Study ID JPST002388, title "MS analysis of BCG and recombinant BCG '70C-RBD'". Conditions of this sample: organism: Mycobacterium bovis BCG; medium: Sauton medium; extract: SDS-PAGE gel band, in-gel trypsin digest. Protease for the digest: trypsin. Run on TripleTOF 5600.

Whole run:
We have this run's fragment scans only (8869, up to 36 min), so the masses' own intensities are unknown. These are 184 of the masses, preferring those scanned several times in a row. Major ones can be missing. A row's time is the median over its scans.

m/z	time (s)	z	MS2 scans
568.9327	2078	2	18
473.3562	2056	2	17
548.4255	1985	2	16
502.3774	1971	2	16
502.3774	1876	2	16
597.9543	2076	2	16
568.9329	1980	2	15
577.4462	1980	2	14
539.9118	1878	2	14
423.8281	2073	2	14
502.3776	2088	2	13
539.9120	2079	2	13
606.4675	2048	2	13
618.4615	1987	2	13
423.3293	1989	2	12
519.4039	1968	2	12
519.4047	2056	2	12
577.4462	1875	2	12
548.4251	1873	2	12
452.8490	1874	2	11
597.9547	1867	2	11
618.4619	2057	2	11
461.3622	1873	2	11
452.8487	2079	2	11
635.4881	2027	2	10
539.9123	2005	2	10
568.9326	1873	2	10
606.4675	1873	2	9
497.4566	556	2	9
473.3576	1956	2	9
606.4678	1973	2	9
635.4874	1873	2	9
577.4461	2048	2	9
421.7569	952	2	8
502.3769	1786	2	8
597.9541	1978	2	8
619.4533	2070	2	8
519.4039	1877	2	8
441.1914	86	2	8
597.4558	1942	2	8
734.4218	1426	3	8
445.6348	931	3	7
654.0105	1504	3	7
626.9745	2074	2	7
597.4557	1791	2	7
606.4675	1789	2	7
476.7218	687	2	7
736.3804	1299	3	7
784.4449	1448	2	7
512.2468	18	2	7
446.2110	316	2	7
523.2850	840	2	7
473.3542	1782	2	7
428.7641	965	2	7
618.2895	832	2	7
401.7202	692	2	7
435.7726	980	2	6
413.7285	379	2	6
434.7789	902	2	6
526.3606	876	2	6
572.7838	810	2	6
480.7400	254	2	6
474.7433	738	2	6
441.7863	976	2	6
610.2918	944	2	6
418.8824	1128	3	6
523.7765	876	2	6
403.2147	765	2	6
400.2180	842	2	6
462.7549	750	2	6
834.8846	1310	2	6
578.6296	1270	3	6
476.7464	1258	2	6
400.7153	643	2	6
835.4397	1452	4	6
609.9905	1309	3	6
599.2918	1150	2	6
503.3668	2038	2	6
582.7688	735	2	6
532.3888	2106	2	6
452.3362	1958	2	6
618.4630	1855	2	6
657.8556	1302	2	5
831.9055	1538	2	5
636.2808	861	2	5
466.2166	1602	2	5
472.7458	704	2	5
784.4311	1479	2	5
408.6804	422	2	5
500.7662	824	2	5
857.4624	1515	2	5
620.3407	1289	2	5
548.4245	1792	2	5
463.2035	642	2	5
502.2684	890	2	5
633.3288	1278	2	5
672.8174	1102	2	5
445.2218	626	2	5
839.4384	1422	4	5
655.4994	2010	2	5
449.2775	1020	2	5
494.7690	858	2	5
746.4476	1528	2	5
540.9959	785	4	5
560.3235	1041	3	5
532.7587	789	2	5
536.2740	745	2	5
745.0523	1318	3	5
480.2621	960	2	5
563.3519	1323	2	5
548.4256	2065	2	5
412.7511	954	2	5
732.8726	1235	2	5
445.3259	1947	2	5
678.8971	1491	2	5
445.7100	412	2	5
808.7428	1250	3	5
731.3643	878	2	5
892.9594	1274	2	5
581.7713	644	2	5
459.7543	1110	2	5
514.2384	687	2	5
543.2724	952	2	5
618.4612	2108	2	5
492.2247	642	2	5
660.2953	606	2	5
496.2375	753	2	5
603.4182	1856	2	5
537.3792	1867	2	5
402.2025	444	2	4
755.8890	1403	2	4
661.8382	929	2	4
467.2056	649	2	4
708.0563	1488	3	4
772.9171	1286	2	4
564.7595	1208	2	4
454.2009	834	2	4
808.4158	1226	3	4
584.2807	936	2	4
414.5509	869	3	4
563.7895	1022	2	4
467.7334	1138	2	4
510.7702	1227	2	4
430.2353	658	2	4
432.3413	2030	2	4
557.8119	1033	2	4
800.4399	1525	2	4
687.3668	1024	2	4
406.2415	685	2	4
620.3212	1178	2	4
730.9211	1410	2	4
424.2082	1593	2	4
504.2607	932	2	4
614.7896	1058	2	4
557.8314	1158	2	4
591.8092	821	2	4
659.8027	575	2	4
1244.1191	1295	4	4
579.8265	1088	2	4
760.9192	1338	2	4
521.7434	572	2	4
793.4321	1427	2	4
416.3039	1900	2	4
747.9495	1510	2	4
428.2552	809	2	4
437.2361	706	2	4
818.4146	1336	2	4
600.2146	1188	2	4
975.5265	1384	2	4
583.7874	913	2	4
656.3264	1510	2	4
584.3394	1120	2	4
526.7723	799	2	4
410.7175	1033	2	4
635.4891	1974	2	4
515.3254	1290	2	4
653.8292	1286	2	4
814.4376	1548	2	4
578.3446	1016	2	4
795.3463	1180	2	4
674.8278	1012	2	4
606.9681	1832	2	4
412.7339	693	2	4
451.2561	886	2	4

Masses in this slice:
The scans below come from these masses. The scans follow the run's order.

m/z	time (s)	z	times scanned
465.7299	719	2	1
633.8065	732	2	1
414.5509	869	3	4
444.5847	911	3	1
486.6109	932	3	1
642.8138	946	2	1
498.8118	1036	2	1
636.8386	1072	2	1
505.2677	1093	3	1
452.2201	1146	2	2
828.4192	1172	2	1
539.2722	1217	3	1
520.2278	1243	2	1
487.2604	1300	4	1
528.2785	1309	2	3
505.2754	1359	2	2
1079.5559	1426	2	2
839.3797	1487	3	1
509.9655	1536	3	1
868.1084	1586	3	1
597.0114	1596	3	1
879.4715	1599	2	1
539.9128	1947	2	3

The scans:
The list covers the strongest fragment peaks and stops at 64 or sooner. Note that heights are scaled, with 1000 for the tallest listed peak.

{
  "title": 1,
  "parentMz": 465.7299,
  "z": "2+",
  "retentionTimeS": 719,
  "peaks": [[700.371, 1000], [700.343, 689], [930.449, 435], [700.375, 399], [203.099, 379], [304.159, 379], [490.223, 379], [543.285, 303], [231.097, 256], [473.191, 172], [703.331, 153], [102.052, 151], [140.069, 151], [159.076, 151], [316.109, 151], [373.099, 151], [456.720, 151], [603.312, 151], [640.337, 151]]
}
Interpretation: TEPIGEER (0.99)
Marked peaks:
ion	m/z
a2	203.099
b2	231.097
y2	304.159
precursor-H2O^2	456.720
y4-NH3	473.191
y4	490.223
y5	603.312
y6	700.371
precursor	930.449

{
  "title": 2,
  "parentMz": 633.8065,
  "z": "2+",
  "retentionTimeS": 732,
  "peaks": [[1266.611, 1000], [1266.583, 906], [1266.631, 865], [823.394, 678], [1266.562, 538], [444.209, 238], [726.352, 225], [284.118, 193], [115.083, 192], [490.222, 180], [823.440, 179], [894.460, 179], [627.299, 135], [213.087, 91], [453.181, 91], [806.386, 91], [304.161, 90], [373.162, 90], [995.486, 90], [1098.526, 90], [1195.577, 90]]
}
Interpretation: AAETAPVHGEER (0.99)
Marked peaks:
ion	m/z
y2	304.161
b5	444.209
y4	490.222
y6	726.352
y7-NH3	806.386
y7	823.394
y8	894.460
y9	995.486
y11	1195.577
precursor	1266.611

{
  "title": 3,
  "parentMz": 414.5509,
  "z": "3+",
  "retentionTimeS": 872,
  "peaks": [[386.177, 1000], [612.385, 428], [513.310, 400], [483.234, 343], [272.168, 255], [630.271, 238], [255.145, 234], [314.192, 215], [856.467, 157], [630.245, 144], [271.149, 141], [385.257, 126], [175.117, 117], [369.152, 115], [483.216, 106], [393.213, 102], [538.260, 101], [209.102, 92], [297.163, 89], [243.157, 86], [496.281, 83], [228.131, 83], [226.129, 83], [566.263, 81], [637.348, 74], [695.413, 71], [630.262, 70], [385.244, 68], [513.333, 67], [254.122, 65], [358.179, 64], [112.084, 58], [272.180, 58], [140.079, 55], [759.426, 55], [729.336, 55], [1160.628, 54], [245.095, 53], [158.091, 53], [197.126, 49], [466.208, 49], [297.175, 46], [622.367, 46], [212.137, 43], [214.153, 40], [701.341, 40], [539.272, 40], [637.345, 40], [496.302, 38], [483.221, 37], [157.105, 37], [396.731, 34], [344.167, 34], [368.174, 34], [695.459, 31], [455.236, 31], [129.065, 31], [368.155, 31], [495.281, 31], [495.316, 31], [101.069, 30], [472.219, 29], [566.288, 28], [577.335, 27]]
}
Interpretation: RNDPM(ox)VQIPR (0.99)
Marked peaks:
ion	m/z
y1-NH3	158.091
y1	175.117
a2	243.157
int. PM(ox)	245.095
b2-NH3	254.122
y2-NH3	255.145
b2	271.149
y2	272.168
a3	358.179
b3-H2O	368.174
b3-NH3	369.152
y3	385.257
b3	386.177
a4	455.236
b4-NH3	466.208
int. PM(ox)VQ	472.219
b4	483.234
y4-NH3	496.281
y4	513.310
y5	612.385
b5	630.271
a6	701.341
b6	729.336
y6	759.426
y7	856.467

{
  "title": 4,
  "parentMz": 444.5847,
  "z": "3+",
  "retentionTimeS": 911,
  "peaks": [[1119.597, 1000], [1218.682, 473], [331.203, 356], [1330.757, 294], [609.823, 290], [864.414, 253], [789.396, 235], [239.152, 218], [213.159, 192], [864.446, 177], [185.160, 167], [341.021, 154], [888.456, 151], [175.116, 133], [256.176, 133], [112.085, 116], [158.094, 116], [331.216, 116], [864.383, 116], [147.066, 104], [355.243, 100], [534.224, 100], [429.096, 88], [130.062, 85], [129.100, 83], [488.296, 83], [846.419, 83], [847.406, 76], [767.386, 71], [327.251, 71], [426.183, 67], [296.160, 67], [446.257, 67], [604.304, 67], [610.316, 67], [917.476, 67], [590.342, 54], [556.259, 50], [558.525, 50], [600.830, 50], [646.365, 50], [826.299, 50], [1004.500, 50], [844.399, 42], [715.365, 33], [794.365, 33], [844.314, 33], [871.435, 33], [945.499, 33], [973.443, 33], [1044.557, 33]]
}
Interpretation: IVVRPYGTDGVR (0.99)
Marked peaks:
ion	m/z
imm. R-NH3	112.085
y1-NH3	158.094
y1	175.116
b2	213.159
y2-H2O	256.176
y3	331.203
int. VVR	355.243
y11-H2O^2	600.830
y6	604.304
y11^2	609.823
y8-H2O	846.419
y8-NH3	847.406
y8	864.414
y10	1119.597
y11	1218.682

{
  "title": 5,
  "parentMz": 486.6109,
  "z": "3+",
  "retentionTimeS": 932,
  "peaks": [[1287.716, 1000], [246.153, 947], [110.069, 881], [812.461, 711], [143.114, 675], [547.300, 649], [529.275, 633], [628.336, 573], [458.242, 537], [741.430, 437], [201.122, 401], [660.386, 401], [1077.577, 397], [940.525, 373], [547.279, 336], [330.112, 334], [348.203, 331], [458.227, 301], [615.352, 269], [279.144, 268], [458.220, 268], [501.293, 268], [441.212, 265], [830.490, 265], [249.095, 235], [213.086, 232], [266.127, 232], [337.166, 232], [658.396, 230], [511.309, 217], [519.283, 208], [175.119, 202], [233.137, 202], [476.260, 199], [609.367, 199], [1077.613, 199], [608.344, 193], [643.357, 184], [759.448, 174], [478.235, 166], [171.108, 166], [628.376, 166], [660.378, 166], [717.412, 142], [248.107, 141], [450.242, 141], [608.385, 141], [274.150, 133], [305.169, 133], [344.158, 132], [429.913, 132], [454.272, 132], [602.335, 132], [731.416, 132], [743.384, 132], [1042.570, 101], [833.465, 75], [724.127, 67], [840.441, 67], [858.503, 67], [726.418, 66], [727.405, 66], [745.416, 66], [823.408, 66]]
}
Interpretation: AVPIHQAIVAPDAR (0.99)
Marked peaks:
ion	m/z
imm. H	110.069
y1	175.119
int. PD	213.086
y2	246.153
int. HQ	266.127
y3-NH3	344.158
int. PIH	348.203
y12^3	429.913
y4-NH3	441.212
y4	458.242
int. PIHQ	476.260
y5	529.275
int. PIHQA	547.300
y6	628.336
int. PIHQAI	660.386
b7	717.412
y7	741.430
y8	812.461
b8	830.490
y9	940.525
y10	1077.577
y12	1287.716

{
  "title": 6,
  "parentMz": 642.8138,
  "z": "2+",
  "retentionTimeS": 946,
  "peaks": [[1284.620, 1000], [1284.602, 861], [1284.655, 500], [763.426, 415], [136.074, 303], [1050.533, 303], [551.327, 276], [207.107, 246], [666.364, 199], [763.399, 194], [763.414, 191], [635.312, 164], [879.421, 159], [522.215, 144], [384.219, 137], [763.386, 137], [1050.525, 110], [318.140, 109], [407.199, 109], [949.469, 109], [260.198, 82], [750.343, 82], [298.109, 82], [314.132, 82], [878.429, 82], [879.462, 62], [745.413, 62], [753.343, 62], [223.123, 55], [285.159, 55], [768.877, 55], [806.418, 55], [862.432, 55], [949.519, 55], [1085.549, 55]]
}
Interpretation: YATADPDTFRK (0.99)
Marked peaks:
ion	m/z
imm. Y	136.074
int. PDT	314.132
b3-H2O	318.140
b4	407.199
b5	522.215
y4	551.327
y5	666.364
y6-H2O	745.413
y6	763.414
y7	878.429
y8	949.469
y9	1050.525
precursor	1284.620

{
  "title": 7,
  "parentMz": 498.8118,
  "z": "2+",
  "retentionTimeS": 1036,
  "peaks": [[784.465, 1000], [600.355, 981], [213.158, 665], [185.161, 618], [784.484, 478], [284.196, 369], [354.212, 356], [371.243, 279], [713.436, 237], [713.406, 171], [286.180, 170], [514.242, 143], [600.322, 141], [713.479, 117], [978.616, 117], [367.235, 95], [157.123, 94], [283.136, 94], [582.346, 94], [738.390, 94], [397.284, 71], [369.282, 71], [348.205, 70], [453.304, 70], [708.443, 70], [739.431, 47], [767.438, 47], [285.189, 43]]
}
Interpretation: LVALTGAPVR (0.90)
Marked peaks:
ion	m/z
b2	213.158
b3	284.196
int. ALT	286.180
y3-NH3	354.212
y3	371.243
b4	397.284
y6-H2O	582.346
y6	600.355
y7	713.436
y8-NH3	767.438
y8	784.465

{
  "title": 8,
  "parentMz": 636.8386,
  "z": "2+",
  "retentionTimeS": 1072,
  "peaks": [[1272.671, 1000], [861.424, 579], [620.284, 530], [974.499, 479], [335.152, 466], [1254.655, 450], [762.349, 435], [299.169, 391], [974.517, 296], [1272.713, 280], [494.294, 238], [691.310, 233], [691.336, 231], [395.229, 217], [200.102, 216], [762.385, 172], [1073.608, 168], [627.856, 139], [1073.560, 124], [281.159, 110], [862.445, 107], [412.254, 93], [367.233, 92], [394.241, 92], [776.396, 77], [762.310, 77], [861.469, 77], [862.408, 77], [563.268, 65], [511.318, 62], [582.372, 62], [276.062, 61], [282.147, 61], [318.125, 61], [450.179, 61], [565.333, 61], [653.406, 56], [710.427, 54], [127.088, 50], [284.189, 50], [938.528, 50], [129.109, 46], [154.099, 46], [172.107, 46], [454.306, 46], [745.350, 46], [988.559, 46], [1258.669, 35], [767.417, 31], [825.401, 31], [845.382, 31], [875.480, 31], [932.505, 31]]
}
Interpretation: QAVIVAAGLDC(cam)R (0.99)
Marked peaks:
ion	m/z
a2	172.107
b2	200.102
int. DC(cam)	276.062
b3-H2O	281.159
b3-NH3	282.147
b3	299.169
y2-NH3	318.125
y2	335.152
b4-H2O	394.241
b4-NH3	395.229
b4	412.254
y3	450.179
b5-NH3	494.294
b5	511.318
y4	563.268
b6-NH3	565.333
b6	582.372
y5	620.284
b7	653.406
y6	691.310
b8	710.427
y7	762.349
y8	861.424
b10	938.528
y9	974.517
y10	1073.560
precursor	1272.671

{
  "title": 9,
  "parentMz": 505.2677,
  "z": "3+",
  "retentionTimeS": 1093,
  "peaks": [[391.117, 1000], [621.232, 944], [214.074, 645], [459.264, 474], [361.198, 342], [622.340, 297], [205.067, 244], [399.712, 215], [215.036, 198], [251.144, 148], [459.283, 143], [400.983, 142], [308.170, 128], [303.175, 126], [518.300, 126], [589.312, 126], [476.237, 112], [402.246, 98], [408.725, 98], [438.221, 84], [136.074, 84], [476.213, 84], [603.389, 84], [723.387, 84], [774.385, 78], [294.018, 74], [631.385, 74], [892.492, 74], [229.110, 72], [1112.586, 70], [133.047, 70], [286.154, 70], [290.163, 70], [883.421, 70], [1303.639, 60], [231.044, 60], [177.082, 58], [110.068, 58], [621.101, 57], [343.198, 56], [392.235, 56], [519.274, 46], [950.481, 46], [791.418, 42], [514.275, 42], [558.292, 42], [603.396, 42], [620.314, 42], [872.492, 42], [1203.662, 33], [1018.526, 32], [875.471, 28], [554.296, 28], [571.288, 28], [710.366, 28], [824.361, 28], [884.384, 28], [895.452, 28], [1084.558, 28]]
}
Interpretation: PILHGLC(cam)TYGVAGR (0.99)
Marked peaks:
ion	m/z
imm. H	110.068
imm. Y	136.074
y3-NH3	286.154
y3	303.175
int. LHG	308.170
y4	402.246
y5	459.264
b5	518.300
b9-H2O^2	519.274
a6	603.396
y6	622.340
b6	631.385
y7	723.387
b7	791.418
y8	883.421
y12	1303.639

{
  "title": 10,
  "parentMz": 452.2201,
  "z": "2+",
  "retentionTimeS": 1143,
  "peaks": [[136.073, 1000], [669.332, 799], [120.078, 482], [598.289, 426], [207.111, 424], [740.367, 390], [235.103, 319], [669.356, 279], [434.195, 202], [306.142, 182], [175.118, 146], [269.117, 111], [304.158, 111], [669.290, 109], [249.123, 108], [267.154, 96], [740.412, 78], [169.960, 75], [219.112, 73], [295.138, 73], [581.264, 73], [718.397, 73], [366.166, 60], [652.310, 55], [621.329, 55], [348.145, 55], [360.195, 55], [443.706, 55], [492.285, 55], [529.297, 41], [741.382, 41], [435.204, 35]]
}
Interpretation: YAAFFER (0.98)
Marked peaks:
ion	m/z
imm. F	120.078
imm. Y	136.073
y1	175.118
a2	207.111
int. AF	219.112
b2	235.103
y2	304.158
b3	306.142
y3-NH3	434.195
b4-H2O	435.204
precursor-NH3^2	443.706
y4-NH3	581.264
y4	598.289
y5-NH3	652.310
y5	669.332
y6	740.367

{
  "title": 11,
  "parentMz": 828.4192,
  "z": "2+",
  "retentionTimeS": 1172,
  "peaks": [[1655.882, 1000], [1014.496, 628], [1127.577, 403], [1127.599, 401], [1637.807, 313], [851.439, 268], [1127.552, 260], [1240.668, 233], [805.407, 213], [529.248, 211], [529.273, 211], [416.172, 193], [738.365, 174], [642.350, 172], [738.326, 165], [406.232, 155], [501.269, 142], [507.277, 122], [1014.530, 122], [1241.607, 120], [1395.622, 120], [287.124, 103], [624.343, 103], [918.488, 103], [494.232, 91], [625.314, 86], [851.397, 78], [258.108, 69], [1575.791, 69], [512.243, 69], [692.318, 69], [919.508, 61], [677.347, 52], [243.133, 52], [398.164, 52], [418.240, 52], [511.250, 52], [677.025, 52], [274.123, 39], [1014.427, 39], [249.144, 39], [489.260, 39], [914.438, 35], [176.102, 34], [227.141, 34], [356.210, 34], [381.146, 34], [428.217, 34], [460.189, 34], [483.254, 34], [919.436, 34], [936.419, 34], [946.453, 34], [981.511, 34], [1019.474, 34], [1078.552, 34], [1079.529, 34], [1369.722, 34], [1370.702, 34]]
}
Interpretation: TGQEILYIC(cam)ATGTTK (0.99)
Marked peaks:
ion	m/z
b4-H2O	398.164
y4	406.232
b4	416.172
int. GQEI	428.217
y5-H2O	489.260
y5	507.277
b5-H2O	511.250
b5-NH3	512.243
b6-H2O	624.343
b6-NH3	625.314
b6	642.350
b7	805.407
y8	851.439
b8	918.488
y9	1014.496
y10	1127.577
y11	1240.668
y12	1369.722

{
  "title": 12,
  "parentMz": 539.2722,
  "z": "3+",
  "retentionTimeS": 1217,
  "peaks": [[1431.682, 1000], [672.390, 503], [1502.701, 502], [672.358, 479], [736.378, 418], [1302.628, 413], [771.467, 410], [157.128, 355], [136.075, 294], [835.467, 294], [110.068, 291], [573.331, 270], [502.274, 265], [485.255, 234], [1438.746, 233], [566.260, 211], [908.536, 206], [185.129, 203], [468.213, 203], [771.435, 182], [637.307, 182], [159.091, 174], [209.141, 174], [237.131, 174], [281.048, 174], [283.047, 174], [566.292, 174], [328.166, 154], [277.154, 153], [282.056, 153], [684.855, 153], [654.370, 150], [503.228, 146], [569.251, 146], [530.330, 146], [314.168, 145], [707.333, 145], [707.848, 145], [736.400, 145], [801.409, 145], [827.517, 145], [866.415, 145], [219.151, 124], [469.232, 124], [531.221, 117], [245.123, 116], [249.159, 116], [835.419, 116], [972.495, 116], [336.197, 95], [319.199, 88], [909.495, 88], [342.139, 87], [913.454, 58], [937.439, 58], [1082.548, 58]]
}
Interpretation: LAESGWHVVAPFM(ox)R (0.98)
Marked peaks:
ion	m/z
imm. H	110.068
imm. W	159.091
b2	185.129
b3	314.168
y3	469.232
y4-CH4SO	502.274
y4	566.260
y5	637.307
y12-H2O^2	707.333
y6	736.378
y8	972.495
y11	1302.628
y12	1431.682
y13	1502.701

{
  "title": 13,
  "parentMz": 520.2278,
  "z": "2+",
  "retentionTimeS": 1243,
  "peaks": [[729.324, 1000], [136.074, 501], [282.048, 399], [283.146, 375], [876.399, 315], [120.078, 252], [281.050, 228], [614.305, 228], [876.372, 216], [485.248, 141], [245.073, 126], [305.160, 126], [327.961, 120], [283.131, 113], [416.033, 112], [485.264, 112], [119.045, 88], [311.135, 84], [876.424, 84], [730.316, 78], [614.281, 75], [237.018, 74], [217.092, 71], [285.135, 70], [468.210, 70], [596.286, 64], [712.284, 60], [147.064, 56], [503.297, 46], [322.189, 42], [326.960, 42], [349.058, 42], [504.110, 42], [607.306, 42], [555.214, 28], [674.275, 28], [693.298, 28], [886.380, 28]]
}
Interpretation: YFDEYFR (0.99)
Marked peaks:
ion	m/z
imm. F	120.078
imm. Y	136.074
a2	283.146
y2-NH3	305.160
b2	311.135
y2	322.189
y3	485.248
b4	555.214
y4-H2O	596.286
y4	614.305
y5-NH3	712.284
y5	729.324
y6	876.399

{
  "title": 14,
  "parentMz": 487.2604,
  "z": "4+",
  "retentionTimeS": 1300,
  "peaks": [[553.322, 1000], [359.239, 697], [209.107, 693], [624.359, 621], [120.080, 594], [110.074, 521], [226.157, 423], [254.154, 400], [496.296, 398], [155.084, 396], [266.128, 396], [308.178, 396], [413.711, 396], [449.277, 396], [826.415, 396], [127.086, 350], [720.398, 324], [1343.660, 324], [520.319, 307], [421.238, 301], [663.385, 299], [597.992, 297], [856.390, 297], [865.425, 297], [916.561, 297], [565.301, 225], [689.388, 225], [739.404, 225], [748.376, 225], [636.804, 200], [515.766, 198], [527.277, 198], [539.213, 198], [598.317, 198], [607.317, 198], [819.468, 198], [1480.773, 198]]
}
Interpretation: GPVLVHALEGFSDAGHAIR (0.99)
Marked peaks:
ion	m/z
imm. H	110.074
imm. F	120.080
a2	127.086
b2	155.084
a3	226.157
b3	254.154
y3	359.239
y8^2	413.711
y4	496.296
y10^2	515.766
y15^3	527.277
y5	553.322
y17^3	597.992
y6	624.359
y8	826.415
y13	1343.660

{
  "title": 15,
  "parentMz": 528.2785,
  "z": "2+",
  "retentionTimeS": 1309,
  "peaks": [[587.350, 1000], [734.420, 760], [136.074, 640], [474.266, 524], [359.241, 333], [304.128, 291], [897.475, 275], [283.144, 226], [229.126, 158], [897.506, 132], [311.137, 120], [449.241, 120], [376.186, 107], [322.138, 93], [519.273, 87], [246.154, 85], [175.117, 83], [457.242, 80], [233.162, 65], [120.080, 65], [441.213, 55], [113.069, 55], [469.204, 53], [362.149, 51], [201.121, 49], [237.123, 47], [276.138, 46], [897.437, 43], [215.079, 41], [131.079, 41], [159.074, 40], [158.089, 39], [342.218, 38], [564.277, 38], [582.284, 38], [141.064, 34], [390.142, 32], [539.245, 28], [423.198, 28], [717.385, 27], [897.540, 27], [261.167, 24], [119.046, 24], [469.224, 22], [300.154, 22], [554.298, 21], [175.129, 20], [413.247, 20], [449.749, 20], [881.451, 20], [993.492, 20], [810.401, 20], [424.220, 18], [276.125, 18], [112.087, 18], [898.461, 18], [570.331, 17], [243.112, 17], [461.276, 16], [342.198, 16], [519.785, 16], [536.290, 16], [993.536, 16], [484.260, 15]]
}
Interpretation: GTYFIDLAR (0.99)
Marked peaks:
ion	m/z
imm. R-NH3	112.087
imm. F	120.080
a2	131.079
imm. Y	136.074
b2-H2O	141.064
y1-NH3	158.089
b2	159.074
y1	175.117
y2-NH3	229.126
y2	246.154
int. YF-CO	283.144
int. DLA	300.154
b3-H2O	304.128
int. YF	311.137
b3	322.138
int. IDL	342.198
y3-NH3	342.218
y3	359.241
int. FID	376.186
int. YFI	424.220
a4	441.213
y7^2	449.241
y4-NH3	457.242
b4	469.204
y4	474.266
precursor-H2O^2	519.273
int. YFID	539.245
a5	554.298
b5-H2O	564.277
y5-NH3	570.331
b5	582.284
y5	587.350
y6-NH3	717.385
y6	734.420
b7	810.401
b8	881.451
y7	897.475

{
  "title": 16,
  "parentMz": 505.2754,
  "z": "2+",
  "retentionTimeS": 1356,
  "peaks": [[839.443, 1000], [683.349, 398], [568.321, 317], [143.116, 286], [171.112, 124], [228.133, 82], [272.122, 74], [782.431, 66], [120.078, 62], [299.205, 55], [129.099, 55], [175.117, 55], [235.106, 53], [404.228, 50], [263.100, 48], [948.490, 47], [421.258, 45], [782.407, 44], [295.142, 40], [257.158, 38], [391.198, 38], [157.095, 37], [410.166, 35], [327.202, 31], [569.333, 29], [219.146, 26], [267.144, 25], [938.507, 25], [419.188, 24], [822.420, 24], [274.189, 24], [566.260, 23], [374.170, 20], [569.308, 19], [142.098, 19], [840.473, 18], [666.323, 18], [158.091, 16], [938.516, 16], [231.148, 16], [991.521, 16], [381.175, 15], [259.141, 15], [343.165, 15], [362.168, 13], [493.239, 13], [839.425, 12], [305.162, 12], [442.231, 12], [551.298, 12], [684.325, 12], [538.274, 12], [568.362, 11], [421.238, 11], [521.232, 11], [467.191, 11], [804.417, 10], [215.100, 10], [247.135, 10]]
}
Interpretation: AVGVDFFVR (0.99)
Marked peaks:
ion	m/z
a2	143.116
int. VG	157.095
y1-NH3	158.091
b2	171.112
y1	175.117
int. VD	215.100
b3	228.133
int. DF-CO	235.106
y2-NH3	257.158
int. DF	263.100
int. GVD	272.122
y2	274.189
int. FF	295.142
a4	299.205
b4	327.202
int. VDF	362.168
y3-NH3	404.228
int. GVDF	419.188
y3	421.258
b5	442.231
y4-NH3	551.298
y4	568.321
y5-NH3	666.323
y5	683.349
y6	782.431
y7-NH3	822.420
y7	839.443
y8	938.507

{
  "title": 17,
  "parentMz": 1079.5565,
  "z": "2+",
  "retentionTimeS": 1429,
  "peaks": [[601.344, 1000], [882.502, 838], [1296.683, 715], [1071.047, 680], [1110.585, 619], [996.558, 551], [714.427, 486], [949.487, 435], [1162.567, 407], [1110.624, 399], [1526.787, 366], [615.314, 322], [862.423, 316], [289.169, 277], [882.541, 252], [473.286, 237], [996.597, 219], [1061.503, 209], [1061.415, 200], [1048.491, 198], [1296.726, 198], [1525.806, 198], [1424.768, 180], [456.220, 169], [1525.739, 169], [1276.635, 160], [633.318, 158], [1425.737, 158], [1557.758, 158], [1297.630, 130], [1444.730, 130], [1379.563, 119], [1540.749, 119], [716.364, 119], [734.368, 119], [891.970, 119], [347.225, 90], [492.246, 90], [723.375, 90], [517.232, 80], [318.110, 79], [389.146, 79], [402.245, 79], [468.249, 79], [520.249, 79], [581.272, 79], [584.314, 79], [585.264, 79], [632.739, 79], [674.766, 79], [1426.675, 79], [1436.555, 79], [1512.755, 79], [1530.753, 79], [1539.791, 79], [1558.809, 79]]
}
Interpretation: unassigned
A peptide near this m/z would explain some peaks: IFNGSITQWNNPAIQALNR/2 at m/z 1079.07, with y3 402.245, y4 473.286, y5 601.344, y6 714.427, y9 996.558, y11 1296.683

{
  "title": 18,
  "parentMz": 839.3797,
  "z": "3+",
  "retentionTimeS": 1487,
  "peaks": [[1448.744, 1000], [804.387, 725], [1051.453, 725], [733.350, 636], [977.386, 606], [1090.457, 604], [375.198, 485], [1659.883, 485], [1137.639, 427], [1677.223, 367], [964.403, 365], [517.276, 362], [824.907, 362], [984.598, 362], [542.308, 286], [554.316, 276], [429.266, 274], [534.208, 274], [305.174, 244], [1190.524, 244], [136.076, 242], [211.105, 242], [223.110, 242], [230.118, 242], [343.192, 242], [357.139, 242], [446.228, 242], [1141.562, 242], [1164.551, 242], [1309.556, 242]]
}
Interpretation: SPDFSAADADIVYLSC(cam)ASEAAAER (0.90)
Marked peaks:
ion	m/z
imm. Y	136.076
y3	375.198
y4	446.228
y5	517.276
y7	733.350
y8	804.387
y9	964.403
b10	977.386
y10	1051.453
b11	1090.457
y11	1164.551

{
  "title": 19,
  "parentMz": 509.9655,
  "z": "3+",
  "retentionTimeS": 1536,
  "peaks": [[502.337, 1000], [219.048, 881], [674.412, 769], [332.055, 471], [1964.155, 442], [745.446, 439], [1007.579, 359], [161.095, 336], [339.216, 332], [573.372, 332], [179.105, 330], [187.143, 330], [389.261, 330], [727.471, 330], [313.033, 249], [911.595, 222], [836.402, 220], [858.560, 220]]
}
Interpretation: GAQATVAALATALTLR (0.90)
Marked peaks:
ion	m/z
y4	502.337
y5	573.372
y6	674.412
y7	745.446

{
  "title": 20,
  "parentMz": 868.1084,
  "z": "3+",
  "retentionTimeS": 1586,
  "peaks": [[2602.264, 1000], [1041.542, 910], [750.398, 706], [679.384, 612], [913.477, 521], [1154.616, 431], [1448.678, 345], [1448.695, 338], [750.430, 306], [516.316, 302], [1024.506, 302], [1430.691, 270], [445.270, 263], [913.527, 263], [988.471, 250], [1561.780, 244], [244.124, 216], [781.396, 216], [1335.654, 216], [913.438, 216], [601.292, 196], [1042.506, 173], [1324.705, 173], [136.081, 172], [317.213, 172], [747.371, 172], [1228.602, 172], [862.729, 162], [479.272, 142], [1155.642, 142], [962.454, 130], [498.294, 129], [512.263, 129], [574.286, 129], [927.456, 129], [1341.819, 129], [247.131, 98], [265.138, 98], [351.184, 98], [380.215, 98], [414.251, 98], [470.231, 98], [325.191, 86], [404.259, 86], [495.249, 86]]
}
Interpretation: GTGTGINTVGFDASGLIQYAYAGAGLK (0.90)
Marked peaks:
ion	m/z
y3	317.213
y5	445.270
y6	516.316
b7	601.292
y7	679.384
y9	913.477
b11-NH3	988.471
y10-NH3	1024.506
y10	1041.542
y11	1154.616
y13	1324.705
b16-H2O	1430.691
b16	1448.695
b17	1561.780

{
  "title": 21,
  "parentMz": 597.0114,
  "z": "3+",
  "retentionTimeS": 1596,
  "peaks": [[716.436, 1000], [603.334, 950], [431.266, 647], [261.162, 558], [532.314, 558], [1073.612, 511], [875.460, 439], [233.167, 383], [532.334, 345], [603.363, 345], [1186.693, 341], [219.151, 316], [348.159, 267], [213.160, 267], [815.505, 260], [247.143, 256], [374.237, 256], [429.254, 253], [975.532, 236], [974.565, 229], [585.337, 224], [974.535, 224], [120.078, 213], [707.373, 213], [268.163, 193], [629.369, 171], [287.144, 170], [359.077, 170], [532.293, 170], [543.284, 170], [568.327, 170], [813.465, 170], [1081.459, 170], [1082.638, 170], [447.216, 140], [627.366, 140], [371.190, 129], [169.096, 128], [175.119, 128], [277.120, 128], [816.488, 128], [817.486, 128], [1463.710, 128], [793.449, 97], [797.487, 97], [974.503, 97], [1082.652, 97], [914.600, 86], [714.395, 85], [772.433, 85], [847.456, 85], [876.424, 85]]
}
Interpretation: FIVFEAPAVVLATGGIGK (0.99)
Marked peaks:
ion	m/z
imm. F	120.078
int. AP	169.096
int. IV	213.160
a2	233.167
b2	261.162
int. FE	277.120
int. FEA	348.159
y4	374.237
y5	431.266
y6	532.314
y7-H2O	585.337
b6	707.373
y8	716.436
y9-H2O	797.487
y9	815.505
b8	875.460
b9	974.535
b9 iso1	975.532
b10	1073.612
y12	1082.652
b11	1186.693

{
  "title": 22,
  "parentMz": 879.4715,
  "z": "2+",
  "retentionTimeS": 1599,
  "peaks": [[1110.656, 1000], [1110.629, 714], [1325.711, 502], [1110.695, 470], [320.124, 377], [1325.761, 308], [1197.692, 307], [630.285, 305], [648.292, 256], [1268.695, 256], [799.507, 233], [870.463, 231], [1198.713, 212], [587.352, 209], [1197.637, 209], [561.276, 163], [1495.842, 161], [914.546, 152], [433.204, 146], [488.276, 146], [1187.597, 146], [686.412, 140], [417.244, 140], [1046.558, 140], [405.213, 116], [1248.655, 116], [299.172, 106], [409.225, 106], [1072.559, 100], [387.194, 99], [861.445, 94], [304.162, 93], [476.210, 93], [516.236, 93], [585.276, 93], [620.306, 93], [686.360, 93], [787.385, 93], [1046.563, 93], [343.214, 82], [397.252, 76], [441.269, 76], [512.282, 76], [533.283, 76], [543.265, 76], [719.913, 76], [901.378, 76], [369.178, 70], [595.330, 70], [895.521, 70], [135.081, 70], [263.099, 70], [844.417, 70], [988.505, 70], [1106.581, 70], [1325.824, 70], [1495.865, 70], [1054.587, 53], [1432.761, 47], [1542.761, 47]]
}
Interpretation: FDGLGASPVDLVVALER (0.99)
Marked peaks:
ion	m/z
b2	263.099
int. GLGA	299.172
y2	304.162
b3	320.124
a4	405.213
y3	417.244
b4	433.204
y4	488.276
b6-H2O	543.265
b6	561.276
y5	587.352
a7	620.306
b7-H2O	630.285
b7	648.292
y6	686.412
y14^2	719.913
y7	799.507
b9	844.417
precursor-H2O^2	870.463
y8	914.546
y10	1110.656
y11	1197.692
y13	1325.761
y15	1495.842

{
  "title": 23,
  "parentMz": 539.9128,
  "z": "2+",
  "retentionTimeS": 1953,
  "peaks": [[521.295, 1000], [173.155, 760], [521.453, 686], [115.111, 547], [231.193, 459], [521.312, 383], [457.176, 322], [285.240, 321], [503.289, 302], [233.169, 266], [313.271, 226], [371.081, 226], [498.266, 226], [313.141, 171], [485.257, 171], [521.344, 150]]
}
Interpretation: not identified

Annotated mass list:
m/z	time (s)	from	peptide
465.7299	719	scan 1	TEPIGEER
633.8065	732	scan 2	AAETAPVHGEER
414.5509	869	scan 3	RNDPM(ox)VQIPR
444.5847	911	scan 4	IVVRPYGTDGVR
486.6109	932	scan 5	AVPIHQAIVAPDAR
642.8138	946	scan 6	YATADPDTFRK
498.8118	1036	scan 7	LVALTGAPVR
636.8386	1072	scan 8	QAVIVAAGLDC(cam)R
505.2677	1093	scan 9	PILHGLC(cam)TYGVAGR
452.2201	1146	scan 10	YAAFFER
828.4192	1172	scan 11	TGQEILYIC(cam)ATGTTK
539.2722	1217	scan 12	LAESGWHVVAPFM(ox)R
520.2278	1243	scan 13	YFDEYFR
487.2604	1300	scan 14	GPVLVHALEGFSDAGHAIR
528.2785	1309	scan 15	GTYFIDLAR
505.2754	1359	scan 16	AVGVDFFVR
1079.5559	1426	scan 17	unknown
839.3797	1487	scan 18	SPDFSAADADIVYLSC(cam)ASEAAAER
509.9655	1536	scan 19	GAQATVAALATALTLR
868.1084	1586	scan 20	GTGTGINTVGFDASGLIQYAYAGAGLK
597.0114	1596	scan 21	FIVFEAPAVVLATGGIGK
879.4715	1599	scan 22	FDGLGASPVDLVVALER
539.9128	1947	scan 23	unknown